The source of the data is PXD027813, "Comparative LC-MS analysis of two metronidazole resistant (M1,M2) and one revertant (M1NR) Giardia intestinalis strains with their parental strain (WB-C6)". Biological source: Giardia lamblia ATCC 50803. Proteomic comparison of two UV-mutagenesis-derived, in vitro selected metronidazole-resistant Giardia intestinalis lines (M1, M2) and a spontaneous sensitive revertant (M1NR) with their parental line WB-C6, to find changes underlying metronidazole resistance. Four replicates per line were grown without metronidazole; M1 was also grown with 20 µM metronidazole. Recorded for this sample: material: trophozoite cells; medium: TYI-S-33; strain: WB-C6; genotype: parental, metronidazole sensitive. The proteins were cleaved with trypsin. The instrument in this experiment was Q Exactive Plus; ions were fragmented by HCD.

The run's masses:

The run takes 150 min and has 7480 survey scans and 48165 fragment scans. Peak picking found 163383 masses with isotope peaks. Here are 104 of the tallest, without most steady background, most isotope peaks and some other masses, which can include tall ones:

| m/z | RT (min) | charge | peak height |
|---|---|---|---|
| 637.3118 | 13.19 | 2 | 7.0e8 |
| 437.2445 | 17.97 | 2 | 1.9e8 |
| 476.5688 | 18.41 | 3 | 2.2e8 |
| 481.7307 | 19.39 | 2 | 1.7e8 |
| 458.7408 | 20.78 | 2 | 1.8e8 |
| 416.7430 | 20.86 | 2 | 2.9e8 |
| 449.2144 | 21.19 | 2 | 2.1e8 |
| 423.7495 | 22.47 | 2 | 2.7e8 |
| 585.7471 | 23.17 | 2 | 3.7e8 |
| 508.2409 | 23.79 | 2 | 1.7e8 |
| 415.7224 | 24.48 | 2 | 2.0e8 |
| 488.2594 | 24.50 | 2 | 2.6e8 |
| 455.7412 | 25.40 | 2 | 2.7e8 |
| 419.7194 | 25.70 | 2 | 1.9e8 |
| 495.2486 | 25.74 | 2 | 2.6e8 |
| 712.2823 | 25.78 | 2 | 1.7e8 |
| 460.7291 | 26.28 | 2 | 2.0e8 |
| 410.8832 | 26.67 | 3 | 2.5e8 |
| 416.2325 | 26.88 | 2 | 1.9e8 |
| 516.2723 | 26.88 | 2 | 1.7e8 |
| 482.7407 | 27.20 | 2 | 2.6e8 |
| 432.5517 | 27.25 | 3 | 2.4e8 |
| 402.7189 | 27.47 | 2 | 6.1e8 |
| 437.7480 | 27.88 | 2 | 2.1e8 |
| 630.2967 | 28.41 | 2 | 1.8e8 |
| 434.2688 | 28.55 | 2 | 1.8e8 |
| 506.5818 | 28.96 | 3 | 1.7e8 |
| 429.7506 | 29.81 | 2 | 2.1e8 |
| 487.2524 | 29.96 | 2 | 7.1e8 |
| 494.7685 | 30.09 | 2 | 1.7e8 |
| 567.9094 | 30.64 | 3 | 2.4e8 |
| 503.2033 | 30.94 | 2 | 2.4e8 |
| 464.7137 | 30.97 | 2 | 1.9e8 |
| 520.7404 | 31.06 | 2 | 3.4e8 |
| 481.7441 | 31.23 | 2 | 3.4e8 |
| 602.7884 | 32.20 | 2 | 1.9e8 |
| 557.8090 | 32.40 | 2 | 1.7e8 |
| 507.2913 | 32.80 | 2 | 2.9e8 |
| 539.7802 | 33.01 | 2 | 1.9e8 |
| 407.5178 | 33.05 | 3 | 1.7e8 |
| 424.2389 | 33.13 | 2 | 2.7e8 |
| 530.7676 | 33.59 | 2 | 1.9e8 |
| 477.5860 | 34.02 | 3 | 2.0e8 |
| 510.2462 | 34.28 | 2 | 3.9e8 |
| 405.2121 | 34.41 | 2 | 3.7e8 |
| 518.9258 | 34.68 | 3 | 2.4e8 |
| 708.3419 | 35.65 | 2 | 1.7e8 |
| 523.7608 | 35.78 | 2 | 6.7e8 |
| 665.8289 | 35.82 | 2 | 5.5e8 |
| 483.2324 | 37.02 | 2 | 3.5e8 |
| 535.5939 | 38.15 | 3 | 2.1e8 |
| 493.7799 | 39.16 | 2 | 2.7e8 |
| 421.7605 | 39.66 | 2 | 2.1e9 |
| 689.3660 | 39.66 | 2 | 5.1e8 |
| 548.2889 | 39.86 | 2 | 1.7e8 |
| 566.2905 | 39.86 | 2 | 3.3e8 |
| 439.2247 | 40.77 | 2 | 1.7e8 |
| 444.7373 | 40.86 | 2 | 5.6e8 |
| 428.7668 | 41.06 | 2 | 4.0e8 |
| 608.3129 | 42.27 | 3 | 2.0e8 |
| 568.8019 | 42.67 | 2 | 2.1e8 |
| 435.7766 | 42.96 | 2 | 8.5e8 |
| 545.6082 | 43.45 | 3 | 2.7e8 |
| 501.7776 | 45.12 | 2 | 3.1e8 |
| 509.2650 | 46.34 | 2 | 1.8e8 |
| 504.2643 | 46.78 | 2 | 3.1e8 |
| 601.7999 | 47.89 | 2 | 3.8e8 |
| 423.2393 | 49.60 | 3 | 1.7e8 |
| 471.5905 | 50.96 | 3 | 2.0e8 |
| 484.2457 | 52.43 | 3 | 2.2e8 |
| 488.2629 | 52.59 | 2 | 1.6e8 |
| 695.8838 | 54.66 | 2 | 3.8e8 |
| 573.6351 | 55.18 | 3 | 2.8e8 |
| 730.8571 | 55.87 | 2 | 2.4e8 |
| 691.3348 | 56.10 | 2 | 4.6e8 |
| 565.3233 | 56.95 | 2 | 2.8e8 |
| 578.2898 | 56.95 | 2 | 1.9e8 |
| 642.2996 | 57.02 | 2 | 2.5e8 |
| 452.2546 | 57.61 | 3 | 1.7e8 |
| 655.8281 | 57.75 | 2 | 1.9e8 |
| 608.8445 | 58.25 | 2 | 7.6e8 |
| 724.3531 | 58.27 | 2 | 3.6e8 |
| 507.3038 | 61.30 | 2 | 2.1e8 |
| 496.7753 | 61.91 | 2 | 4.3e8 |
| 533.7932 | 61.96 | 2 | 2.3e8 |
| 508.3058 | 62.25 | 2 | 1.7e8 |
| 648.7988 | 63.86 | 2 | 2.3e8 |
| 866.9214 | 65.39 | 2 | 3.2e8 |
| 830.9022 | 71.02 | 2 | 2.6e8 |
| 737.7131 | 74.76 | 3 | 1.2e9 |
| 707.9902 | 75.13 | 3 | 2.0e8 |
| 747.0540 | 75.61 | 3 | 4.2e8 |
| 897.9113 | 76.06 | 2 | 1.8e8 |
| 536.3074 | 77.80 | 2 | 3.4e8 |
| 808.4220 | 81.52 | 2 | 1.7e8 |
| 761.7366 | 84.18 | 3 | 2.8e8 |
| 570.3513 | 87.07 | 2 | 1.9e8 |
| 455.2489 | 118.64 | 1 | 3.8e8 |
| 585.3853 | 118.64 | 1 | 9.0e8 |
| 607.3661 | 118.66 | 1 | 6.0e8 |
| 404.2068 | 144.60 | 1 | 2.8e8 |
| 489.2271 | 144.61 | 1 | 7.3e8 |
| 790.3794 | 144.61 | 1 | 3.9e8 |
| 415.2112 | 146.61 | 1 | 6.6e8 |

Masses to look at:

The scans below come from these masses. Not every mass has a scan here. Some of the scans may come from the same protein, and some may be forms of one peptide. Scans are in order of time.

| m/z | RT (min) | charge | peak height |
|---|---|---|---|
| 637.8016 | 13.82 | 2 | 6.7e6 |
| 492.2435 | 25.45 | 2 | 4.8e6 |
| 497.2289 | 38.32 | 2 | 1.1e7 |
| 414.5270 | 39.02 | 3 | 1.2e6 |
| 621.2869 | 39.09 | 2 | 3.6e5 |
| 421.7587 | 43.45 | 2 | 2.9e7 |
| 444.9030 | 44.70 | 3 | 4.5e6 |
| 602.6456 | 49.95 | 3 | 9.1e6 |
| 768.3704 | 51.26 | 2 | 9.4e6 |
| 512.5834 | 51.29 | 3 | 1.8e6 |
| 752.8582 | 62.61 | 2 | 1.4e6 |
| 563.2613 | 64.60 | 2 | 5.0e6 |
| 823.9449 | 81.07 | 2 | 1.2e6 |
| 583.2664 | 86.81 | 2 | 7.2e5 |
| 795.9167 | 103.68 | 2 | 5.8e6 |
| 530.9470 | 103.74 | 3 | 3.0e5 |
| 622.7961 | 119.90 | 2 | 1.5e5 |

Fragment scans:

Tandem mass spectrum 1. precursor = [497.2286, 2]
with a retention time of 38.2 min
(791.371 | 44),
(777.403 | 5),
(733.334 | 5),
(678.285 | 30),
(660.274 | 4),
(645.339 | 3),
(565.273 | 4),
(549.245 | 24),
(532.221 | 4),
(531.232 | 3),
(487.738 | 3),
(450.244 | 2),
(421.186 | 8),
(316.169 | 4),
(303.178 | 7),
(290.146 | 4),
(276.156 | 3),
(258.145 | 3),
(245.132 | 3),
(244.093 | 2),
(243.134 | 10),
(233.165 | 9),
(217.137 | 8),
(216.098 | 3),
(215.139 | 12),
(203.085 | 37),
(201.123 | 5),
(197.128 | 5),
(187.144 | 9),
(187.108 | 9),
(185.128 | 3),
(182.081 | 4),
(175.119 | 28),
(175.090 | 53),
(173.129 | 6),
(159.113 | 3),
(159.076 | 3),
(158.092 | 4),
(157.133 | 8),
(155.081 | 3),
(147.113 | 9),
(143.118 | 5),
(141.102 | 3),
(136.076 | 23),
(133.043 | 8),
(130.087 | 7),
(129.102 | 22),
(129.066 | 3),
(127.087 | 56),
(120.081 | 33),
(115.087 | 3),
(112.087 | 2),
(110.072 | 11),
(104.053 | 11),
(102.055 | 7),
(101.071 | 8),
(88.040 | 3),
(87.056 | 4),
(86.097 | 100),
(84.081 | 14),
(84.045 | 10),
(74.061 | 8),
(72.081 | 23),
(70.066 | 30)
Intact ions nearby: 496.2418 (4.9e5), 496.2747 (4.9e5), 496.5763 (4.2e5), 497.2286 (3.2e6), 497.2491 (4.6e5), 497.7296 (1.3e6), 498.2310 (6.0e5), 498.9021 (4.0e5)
Peak assignments: y1 175.119; y2 290.146; y3 421.186; y4 549.245; y5 678.285; y6 791.371; b2 203.085; b3 316.169; y1-NH3 158.092; y4-H2O 531.232; y4-NH3 532.221; y5-H2O 660.274; a2 175.090; LE-CO internal 215.139; ML-CO internal 217.137; LE internal 243.134; ML internal 245.132; immonium E-H2O 84.045; immonium L/I 86.097; immonium D 88.040; immonium Q 101.071; immonium E 102.055; immonium M 104.053; immonium R-NH3 112.087
Proposed peptide: AMLEQMDR
Certainty: confident, 99%
Other candidates: none in contention

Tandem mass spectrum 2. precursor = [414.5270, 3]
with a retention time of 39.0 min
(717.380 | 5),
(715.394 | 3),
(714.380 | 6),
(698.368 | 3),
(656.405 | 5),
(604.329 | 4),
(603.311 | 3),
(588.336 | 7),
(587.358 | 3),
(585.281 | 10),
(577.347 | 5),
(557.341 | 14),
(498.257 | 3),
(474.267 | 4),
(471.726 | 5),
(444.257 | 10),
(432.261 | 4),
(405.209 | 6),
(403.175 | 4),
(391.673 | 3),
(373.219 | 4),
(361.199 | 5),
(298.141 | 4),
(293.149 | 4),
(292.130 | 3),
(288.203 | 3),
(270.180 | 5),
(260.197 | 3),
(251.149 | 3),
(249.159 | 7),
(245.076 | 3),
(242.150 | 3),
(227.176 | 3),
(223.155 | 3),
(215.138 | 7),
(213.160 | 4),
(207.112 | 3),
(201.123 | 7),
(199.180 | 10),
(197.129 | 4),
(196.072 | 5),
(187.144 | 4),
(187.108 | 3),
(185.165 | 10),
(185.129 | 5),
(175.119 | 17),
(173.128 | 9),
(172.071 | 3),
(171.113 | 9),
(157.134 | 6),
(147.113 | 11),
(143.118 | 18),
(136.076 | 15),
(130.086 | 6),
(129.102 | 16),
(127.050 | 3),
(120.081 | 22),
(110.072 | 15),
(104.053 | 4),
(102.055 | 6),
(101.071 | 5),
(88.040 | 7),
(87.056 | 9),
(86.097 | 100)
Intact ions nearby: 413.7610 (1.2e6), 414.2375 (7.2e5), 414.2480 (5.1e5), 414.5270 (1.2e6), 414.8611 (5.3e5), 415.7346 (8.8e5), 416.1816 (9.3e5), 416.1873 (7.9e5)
Peak assignments: y1 175.119; y2 361.199; y3 498.257; y4 585.281; y4²⁺ 293.149; y5 698.368; y7²⁺ 471.726; b2 172.071; y6-H2O²⁺ 405.209; a1 87.056; immonium L/I 86.097; immonium D 88.040; immonium E 102.055; immonium H 110.072
Proposed peptide: NGGADEISHWR
Certainty: confident, 99%
Other candidates: none in contention

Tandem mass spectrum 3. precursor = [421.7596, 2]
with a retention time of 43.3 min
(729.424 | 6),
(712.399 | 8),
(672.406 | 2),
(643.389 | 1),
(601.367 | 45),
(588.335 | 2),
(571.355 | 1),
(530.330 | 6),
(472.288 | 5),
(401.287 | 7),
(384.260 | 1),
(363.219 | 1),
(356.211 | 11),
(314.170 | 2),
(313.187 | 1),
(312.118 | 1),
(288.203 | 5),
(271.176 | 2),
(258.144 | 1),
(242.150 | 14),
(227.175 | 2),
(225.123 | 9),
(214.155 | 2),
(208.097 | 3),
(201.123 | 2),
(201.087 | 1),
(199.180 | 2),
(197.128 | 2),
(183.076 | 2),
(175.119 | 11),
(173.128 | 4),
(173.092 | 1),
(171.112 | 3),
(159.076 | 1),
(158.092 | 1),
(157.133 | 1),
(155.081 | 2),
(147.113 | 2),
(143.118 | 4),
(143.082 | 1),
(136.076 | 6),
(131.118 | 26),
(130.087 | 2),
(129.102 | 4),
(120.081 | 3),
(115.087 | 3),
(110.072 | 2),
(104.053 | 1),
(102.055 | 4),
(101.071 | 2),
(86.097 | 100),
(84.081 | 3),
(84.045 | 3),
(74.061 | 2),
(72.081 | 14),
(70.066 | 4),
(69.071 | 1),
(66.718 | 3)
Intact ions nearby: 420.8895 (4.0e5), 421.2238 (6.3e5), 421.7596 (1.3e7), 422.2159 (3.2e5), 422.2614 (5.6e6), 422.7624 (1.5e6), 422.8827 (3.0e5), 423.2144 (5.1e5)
Peak assignments: y1 175.119; y2 288.203; y3 401.287; y4 530.330; y5 601.367; y6 729.424; b2 242.150; b3 313.187; y1-NH3 158.092; y2-NH3 271.176; y3-NH3 384.260; y6-NH3 712.399; y6-H2O²⁺ 356.211; b2-NH3 225.123; a2 214.155; AE-CO internal 173.092; AE-H2O internal 183.076; LL-CO internal 199.180; AE internal 201.087; LL internal 227.175; AEL internal 314.170; immonium E-H2O 84.045; immonium L/I 86.097; immonium Q 101.071; immonium E 102.055
Proposed peptide: LQAELLR
Certainty: confident, 99%
Other candidates: none in contention

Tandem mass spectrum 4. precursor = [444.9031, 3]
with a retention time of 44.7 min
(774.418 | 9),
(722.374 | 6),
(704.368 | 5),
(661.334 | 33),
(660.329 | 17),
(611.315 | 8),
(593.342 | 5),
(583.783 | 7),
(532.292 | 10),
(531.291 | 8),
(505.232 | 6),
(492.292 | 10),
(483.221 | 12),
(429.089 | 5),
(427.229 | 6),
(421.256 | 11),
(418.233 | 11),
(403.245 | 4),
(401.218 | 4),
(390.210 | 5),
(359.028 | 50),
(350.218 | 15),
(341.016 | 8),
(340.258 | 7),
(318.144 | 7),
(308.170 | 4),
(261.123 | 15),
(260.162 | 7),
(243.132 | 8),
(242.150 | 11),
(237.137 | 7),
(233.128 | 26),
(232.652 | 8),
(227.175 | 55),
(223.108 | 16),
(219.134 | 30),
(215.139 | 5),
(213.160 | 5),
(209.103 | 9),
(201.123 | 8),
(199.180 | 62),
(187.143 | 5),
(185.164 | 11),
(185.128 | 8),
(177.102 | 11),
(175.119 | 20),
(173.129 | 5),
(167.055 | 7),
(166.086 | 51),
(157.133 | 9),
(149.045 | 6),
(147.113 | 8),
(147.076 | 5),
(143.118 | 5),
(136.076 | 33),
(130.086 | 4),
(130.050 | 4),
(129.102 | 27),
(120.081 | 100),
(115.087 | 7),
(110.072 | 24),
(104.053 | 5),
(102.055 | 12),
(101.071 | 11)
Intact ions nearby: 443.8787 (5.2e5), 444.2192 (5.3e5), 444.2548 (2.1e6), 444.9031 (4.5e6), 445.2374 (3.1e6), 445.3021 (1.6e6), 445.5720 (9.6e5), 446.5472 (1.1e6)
Peak assignments: y1 175.119; y5 661.334; y6 774.418; y9²⁺ 532.292; a3 242.150
Proposed peptide: TAPTTSIVLC(+57.02)NR
Certainty: likely, 75%
Other candidates: none in contention

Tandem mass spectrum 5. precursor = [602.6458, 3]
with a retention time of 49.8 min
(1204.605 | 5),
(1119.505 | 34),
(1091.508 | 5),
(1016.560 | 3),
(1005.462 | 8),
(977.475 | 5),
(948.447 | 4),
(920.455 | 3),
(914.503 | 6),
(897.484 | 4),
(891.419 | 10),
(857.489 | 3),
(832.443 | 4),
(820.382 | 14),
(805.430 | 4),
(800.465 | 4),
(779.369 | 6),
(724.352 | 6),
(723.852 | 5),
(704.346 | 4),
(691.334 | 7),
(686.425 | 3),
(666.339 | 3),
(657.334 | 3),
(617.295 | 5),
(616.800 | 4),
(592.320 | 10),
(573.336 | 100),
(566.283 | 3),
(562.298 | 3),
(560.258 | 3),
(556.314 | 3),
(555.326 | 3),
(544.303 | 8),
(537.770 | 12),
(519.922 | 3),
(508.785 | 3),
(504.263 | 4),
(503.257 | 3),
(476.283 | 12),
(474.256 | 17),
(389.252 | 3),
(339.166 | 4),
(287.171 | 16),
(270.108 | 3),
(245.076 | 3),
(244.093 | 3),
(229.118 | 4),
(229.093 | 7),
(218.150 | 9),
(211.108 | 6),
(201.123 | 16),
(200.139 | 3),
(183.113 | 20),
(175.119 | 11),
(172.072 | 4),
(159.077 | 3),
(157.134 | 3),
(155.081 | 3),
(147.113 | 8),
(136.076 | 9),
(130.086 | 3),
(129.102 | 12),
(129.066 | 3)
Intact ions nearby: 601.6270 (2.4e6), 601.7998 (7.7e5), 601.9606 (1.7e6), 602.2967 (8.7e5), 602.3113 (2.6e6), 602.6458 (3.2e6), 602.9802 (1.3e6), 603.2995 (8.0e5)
Peak assignments: y1 175.119; y3 389.252; y4 476.283; y5 573.336; y5²⁺ 287.171; y6 686.425; y7 800.465; y8 857.489; y9 914.503; b4 562.298; b5 691.334; b6 820.382; b7 891.419; b8 948.447; b9 1005.462; b10 1119.505; b10²⁺ 560.258; b11²⁺ 616.800; y5-H2O 555.326; y5-NH3 556.314; y9-NH3 897.484; a9 977.475; a10 1091.508; AG internal 129.066; GN internal 172.072; GGN internal 229.093; immonium Y 136.076
Proposed peptide: LREYEEAGGNIPSTIR selected as M+1
Certainty: confident, 99%
Other candidates: none in contention

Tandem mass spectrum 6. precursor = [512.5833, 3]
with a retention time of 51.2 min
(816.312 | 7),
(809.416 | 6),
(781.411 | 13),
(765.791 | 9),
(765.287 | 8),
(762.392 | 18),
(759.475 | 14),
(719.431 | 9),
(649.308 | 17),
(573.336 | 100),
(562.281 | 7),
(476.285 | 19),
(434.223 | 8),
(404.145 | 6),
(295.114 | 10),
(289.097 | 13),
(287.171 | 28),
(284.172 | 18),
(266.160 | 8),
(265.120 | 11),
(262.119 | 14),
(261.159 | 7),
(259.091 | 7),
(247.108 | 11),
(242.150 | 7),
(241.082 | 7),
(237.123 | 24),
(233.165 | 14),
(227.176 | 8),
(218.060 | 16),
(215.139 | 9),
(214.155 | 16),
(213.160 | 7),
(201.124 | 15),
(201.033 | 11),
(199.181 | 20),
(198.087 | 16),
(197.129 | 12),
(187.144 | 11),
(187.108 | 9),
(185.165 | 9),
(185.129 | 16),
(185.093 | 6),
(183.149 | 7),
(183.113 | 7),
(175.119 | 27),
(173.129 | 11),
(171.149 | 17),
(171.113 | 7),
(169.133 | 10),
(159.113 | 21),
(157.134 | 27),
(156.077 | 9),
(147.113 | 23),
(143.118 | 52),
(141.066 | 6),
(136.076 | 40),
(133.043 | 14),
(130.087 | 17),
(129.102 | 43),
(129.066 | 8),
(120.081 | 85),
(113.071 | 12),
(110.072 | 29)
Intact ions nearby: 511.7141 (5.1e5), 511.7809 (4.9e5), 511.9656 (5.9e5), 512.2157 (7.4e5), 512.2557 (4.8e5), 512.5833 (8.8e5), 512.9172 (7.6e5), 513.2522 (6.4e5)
Peak assignments: y1 175.119; y4 476.285; y5 573.336; y5²⁺ 287.171; b3-H2O 404.145; a2 265.120; immonium Y 136.076
Proposed peptide: EYEEAGGNIPSTIR
Certainty: possible, 60%
Other candidates: none in contention

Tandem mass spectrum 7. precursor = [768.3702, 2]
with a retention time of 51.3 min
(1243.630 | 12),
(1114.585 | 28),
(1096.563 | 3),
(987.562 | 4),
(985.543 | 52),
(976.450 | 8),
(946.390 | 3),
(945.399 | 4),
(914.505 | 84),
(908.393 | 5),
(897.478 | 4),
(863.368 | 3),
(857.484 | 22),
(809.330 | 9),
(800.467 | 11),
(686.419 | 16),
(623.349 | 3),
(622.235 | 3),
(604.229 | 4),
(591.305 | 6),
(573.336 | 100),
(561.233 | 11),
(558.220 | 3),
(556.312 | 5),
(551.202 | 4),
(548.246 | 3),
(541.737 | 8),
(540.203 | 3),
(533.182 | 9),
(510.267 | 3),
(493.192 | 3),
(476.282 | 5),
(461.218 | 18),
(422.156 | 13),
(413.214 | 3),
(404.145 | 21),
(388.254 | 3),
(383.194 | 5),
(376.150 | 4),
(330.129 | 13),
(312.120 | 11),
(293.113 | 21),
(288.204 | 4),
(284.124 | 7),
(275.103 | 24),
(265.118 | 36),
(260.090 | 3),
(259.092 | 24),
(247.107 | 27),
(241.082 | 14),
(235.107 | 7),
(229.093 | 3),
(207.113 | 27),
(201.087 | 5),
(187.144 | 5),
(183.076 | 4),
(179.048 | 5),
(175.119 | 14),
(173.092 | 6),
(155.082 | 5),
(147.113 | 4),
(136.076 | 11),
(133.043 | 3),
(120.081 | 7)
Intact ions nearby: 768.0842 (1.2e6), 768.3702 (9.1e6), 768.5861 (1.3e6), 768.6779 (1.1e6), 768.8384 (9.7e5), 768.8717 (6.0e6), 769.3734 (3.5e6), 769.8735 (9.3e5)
Peak assignments: y1 175.119; y2 288.204; y4 476.282; y5 573.336; y6 686.419; y7 800.467; y8 857.484; y9 914.505; y10 985.543; y11 1114.585; y12 1243.630; b2 293.113; b3 422.156; b4 551.202; b5 622.235; y5-NH3 556.312; y9-NH3 897.478; b2-H2O 275.103; b3-H2O 404.145; b5-H2O 604.229; b9-H2O 945.399; a2 265.118; EA-CO internal 173.092; EA-H2O internal 183.076; EA internal 201.087; GGN internal 229.093; EE-H2O internal 241.082; EE internal 259.092; EEA-H2O internal 312.120; EEA internal 330.129; YEEA internal 493.192; immonium Y 136.076
Proposed peptide: EYEEAGGNIPSTIR
Certainty: confident, 99%
Other candidates: none in contention

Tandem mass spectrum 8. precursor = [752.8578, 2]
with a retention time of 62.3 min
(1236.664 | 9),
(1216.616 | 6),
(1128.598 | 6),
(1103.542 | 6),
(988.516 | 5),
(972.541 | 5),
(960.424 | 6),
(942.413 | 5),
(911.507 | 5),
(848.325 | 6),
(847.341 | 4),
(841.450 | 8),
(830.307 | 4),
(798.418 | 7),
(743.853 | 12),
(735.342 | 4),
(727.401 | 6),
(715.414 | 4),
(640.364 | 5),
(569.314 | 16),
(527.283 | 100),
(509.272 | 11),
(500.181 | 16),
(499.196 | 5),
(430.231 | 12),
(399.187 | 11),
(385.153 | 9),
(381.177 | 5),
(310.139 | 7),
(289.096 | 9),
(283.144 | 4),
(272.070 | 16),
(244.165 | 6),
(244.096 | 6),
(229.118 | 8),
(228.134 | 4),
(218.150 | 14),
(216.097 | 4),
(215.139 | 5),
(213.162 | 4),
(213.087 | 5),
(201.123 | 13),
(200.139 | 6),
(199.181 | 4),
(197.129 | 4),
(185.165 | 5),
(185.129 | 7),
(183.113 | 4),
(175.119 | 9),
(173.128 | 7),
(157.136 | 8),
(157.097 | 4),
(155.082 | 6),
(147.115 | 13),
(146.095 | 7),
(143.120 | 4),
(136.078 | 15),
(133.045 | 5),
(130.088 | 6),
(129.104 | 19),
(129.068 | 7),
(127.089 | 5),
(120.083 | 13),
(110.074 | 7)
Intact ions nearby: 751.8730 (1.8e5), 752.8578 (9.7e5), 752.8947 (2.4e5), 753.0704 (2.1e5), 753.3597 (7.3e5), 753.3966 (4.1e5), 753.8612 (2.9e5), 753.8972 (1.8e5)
Peak assignments: y1 147.115; y2 218.150; y4 430.231; y5 527.283; y6 640.364; y7 727.401; y8 841.450; y9 988.516; y10 1103.542; y11 1216.616; b2 289.096; y1-H2O 129.104; y1-NH3 130.088; y2-H2O 200.139; y2-NH3 201.123; y5-H2O 509.272; b2-NH3 272.070; b3-NH3 385.153; b4-H2O 499.196; b4-NH3 500.181; b7-H2O 847.341; b7-NH3 848.325; b8-H2O 960.424; p-H2O²⁺ 743.853; PD internal 213.087; LD internal 229.118; PPD internal 310.139; PPDA internal 381.177; immonium F 120.083
Proposed peptide: QC(+57.02)LDFNSLPPDAK
Certainty: probable, 95%
Other candidates: none in contention

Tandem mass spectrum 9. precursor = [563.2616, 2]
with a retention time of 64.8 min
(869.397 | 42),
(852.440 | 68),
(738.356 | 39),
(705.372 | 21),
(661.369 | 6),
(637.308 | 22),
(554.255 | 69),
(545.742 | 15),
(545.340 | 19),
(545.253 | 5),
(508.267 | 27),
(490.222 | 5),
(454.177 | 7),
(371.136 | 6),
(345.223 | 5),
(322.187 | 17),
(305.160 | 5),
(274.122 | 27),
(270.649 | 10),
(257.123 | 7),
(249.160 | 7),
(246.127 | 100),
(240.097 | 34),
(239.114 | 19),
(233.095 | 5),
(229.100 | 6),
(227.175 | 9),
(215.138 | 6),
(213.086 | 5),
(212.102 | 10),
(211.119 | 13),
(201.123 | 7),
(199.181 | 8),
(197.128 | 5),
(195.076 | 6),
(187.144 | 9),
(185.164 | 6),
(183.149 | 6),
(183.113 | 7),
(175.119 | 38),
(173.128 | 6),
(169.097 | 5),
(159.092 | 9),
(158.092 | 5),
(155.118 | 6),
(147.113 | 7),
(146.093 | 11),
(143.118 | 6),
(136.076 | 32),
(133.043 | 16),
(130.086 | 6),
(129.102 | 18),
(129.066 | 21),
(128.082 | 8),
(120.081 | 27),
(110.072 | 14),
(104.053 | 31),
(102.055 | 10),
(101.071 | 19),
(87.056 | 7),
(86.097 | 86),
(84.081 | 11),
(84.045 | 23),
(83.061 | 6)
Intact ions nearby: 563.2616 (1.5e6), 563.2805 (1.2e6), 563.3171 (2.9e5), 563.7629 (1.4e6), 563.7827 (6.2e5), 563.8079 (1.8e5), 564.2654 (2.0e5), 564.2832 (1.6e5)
Peak assignments: y1 175.119; y2 322.187; y3 508.267; y4 637.308; y5 738.356; y6 869.397; b2 257.123; y1-NH3 158.092; y2-NH3 305.160; y7-H2O²⁺ 490.222; b2-H2O 239.114; b2-NH3 240.097; b3-NH3 371.136; a1 101.071; p-H2O²⁺ 554.255; immonium E-H2O 84.045; immonium E 102.055; immonium M 104.053; immonium F 120.081; immonium W 159.092
Proposed peptide: QQMTEWFR
Certainty: confident, 99%
Other candidates: none in contention

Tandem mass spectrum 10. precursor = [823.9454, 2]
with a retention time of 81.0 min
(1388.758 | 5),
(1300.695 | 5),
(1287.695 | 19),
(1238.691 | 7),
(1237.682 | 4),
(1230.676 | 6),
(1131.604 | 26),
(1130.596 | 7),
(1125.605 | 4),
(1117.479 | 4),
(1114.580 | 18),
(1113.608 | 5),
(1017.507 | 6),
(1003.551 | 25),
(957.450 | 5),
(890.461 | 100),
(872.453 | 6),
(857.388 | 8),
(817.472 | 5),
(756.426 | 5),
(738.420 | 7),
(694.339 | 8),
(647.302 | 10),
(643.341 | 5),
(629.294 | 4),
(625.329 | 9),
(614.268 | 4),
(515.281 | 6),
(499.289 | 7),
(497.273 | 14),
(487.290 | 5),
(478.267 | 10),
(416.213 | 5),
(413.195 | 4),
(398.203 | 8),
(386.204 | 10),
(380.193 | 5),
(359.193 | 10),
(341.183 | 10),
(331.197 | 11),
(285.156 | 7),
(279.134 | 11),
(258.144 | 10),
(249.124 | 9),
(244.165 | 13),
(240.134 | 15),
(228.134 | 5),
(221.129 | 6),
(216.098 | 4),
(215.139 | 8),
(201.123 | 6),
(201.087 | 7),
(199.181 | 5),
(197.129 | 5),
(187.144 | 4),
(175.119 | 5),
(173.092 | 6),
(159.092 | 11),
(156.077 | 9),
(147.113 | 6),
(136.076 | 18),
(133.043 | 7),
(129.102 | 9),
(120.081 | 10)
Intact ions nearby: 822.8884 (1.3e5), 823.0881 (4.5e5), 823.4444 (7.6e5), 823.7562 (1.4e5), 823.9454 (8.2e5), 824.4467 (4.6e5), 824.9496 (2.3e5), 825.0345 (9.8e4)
Peak assignments: y1 147.113; y2 244.165; y3 331.197; y4 478.267; y6 694.339; y8 890.461; y9 1003.551; y10 1131.604; y11 1230.676; y12 1287.695; b3 258.144; b4 359.193; b5 416.213; b6 515.281; b7 643.341; b8 756.426; y1-H2O 129.102; y8-H2O 872.453; y10-NH3 1114.580; b3-H2O 240.134; b4-H2O 341.183; b5-H2O 398.203; b6-H2O 497.273; b7-H2O 625.329; b8-H2O 738.420; a6 487.290; LT-CO internal 187.144; PV internal 197.129; SL internal 201.123; LT internal 215.139; VQ internal 228.134; GVQ internal 285.156; TGVQ internal 386.204; PVTDFS internal 647.302; immonium F 120.081
Proposed peptide: GSLTGVQIPVTDFSPK selected as M+1
Certainty: confident, 99%
Other candidates: none in contention

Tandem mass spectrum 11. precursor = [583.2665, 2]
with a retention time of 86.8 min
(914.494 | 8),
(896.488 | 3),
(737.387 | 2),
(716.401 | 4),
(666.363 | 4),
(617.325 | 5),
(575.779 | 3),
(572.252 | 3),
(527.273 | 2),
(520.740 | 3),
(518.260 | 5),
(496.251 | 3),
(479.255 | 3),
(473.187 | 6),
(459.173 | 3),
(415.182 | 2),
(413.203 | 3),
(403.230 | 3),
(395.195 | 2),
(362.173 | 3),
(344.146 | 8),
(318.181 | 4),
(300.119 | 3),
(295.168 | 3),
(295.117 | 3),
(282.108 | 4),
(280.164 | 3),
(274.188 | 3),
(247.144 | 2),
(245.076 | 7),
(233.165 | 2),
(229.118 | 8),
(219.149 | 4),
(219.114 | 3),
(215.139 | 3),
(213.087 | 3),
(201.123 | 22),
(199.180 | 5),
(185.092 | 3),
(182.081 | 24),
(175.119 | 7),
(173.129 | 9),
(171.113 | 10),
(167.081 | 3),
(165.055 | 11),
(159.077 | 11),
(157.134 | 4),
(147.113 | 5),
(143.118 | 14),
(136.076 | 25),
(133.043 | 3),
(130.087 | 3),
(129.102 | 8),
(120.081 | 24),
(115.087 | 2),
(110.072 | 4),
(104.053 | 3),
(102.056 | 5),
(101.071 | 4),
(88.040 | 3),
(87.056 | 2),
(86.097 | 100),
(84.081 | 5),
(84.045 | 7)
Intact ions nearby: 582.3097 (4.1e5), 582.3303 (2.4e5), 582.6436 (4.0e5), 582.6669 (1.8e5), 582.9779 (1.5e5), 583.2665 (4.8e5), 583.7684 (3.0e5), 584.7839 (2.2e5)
Peak assignments: y1 182.081; y2 295.168; y4 479.255; b2 229.118; b3 344.146; b4 473.187; b5 572.252; a1 88.040; a2 201.123; PS-H2O internal 167.081; PS internal 185.092; DP internal 213.087; DE internal 245.076; DPS-H2O internal 282.108; DPS internal 300.119; DPSL internal 413.203; DEVD internal 459.173; immonium E-H2O 84.045; immonium L/I 86.097; immonium E 102.056; immonium Y 136.076
Proposed peptide: DLDEVDPSLY
Certainty: probable, 90%
Other candidates: none in contention

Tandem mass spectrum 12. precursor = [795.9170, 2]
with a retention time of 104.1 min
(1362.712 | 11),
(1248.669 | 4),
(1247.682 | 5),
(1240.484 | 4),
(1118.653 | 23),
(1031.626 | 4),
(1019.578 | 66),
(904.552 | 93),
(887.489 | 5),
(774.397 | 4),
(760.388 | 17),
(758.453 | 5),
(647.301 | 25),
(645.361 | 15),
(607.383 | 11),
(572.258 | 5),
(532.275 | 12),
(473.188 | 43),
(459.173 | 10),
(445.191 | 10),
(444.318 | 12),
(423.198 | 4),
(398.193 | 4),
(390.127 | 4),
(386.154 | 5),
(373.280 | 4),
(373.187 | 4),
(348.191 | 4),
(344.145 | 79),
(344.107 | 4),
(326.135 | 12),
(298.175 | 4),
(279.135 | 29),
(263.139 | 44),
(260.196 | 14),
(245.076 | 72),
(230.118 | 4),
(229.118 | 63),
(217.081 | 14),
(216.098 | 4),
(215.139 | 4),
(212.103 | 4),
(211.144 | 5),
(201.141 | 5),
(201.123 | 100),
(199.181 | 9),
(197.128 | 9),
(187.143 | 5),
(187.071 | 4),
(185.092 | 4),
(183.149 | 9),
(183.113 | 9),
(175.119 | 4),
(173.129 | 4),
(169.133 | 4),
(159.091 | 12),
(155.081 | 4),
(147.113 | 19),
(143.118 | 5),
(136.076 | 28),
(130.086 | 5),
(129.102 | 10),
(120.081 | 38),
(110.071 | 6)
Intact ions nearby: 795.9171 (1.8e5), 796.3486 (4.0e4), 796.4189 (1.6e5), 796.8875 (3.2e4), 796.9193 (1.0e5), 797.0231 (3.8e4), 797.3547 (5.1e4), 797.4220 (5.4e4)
Compared with scan 11, the neutral mass is about 425.30 Da heavier. Recurring here: that scan's b2, b3, b4 and b5. Shifted by that mass: that scan's y1 to 607.383 (y5 here), y4 to 904.552 (y8 here).
Peak assignments: y1 147.113; y2 260.196; y3 373.280; y4 444.318; y5 607.383; y8 904.552; y9 1019.578; y10 1118.653; y11 1247.682; y12 1362.712; b2 229.118; b3 344.145; b4 473.188; b5 572.258; y1-H2O 129.102; y1-NH3 130.086; b3-H2O 326.135; a2 201.123; a4 445.191; PS internal 185.092; DE-CO internal 217.081; DE internal 245.076; PSL internal 298.175; LYA internal 348.191; DEVD internal 459.173; PSLYA internal 532.275; PSLYAI internal 645.361; immonium Y 136.076
Proposed peptide: DLDEVDPSLYAILK
Certainty: confident, 99%
Other candidates: none in contention

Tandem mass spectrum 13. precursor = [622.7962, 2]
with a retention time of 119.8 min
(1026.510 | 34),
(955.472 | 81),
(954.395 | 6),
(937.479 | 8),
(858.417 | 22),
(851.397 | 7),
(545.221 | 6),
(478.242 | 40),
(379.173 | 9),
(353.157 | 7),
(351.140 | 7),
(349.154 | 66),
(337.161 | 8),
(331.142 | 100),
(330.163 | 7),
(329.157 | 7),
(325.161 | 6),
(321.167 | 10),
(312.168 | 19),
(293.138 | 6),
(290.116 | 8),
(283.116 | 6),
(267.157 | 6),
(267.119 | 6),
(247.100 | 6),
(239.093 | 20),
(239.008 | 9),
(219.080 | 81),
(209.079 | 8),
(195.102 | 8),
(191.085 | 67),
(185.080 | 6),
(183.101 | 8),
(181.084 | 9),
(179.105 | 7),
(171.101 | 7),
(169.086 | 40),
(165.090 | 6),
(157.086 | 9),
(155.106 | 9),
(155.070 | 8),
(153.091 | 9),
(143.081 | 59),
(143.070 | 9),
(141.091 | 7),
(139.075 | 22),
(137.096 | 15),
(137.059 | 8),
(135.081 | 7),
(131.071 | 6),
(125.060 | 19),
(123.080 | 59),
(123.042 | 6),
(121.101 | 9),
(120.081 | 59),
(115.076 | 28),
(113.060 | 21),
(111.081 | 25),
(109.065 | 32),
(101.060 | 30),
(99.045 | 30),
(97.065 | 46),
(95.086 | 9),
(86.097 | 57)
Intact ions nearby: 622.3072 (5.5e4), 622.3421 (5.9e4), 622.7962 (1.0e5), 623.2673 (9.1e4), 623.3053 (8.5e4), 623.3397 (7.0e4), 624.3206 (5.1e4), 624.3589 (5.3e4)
Peak assignments: y4 545.221; y7 858.417; y8 955.472; y9 1026.510; b2 219.080; b3 290.116; b8 851.397; a2 191.085; immonium L/I 86.097; immonium F 120.081
Proposed peptide: SMAPSLLEIFD, carrying a sodium ion in place of a proton (+21.982 Da) at an undetermined site
Certainty: probable, 90%
Other candidates: none in contention

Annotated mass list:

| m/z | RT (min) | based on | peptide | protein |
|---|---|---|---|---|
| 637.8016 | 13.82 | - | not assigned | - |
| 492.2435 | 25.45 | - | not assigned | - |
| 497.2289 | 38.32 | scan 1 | AMLEQMDR | Uncharacterized protein (A8BAF5) |
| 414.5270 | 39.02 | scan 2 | NGGADEISHWR | Uncharacterized protein (A8BVA5) |
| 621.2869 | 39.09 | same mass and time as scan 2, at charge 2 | NGGADEISHWR | Uncharacterized protein (A8BVA5) |
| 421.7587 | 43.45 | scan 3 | LQAELLR | Uncharacterized protein (A8BAF5) |
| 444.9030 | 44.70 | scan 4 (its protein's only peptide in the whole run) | TAPTTSIVLC(+57.02)NR (uncertain) | RNA-directed RNA polymerase (V6TWW1), if the peptide is right (rests on one peptide) |
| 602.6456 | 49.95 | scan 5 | LREYEEAGGNIPSTIR selected as M+1 | Uncharacterized protein (A8BAF5) |
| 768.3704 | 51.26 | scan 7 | EYEEAGGNIPSTIR | Uncharacterized protein (A8BAF5) |
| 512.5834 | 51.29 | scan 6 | EYEEAGGNIPSTIR (uncertain) | Uncharacterized protein (A8BAF5), if the peptide is right |
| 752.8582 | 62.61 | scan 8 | QC(+57.02)LDFNSLPPDAK | Uncharacterized protein (A8BAF5) |
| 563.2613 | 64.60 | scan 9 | QQMTEWFR | Uncharacterized protein (A8BAF5) |
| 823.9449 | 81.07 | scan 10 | GSLTGVQIPVTDFSPK selected as M+1 | Uncharacterized protein (A8BVA5) |
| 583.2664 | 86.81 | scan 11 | DLDEVDPSLY | Uncharacterized protein (A8BAF5) |
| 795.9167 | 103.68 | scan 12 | DLDEVDPSLYAILK | Uncharacterized protein (A8BAF5) |
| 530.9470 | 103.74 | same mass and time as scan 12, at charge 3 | DLDEVDPSLYAILK | Uncharacterized protein (A8BAF5) |
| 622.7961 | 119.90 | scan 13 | SMAPSLLEIFD + a sodium ion in place of a proton (+21.982 Da) (site open) | Uncharacterized protein (A8BAF5) |

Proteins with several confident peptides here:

- Scans 1, 3, 5, 7, 8, 9, 11, 12 and 13: 9 peptides of Uncharacterized protein (GL50803_0017249, A8BAF5). These scans cover residues 1551-1564, 1572-1584, 1590-1604, 1629-1644, 1652-1659 and 1665-1675 of its 1675 residues. Scan 6 may belong here too.
- Scans 2 and 10: 2 peptides of Uncharacterized protein (GL50803_00137641, A8BVA5). These scans cover residues 146-156 and 302-317 of its 493 residues.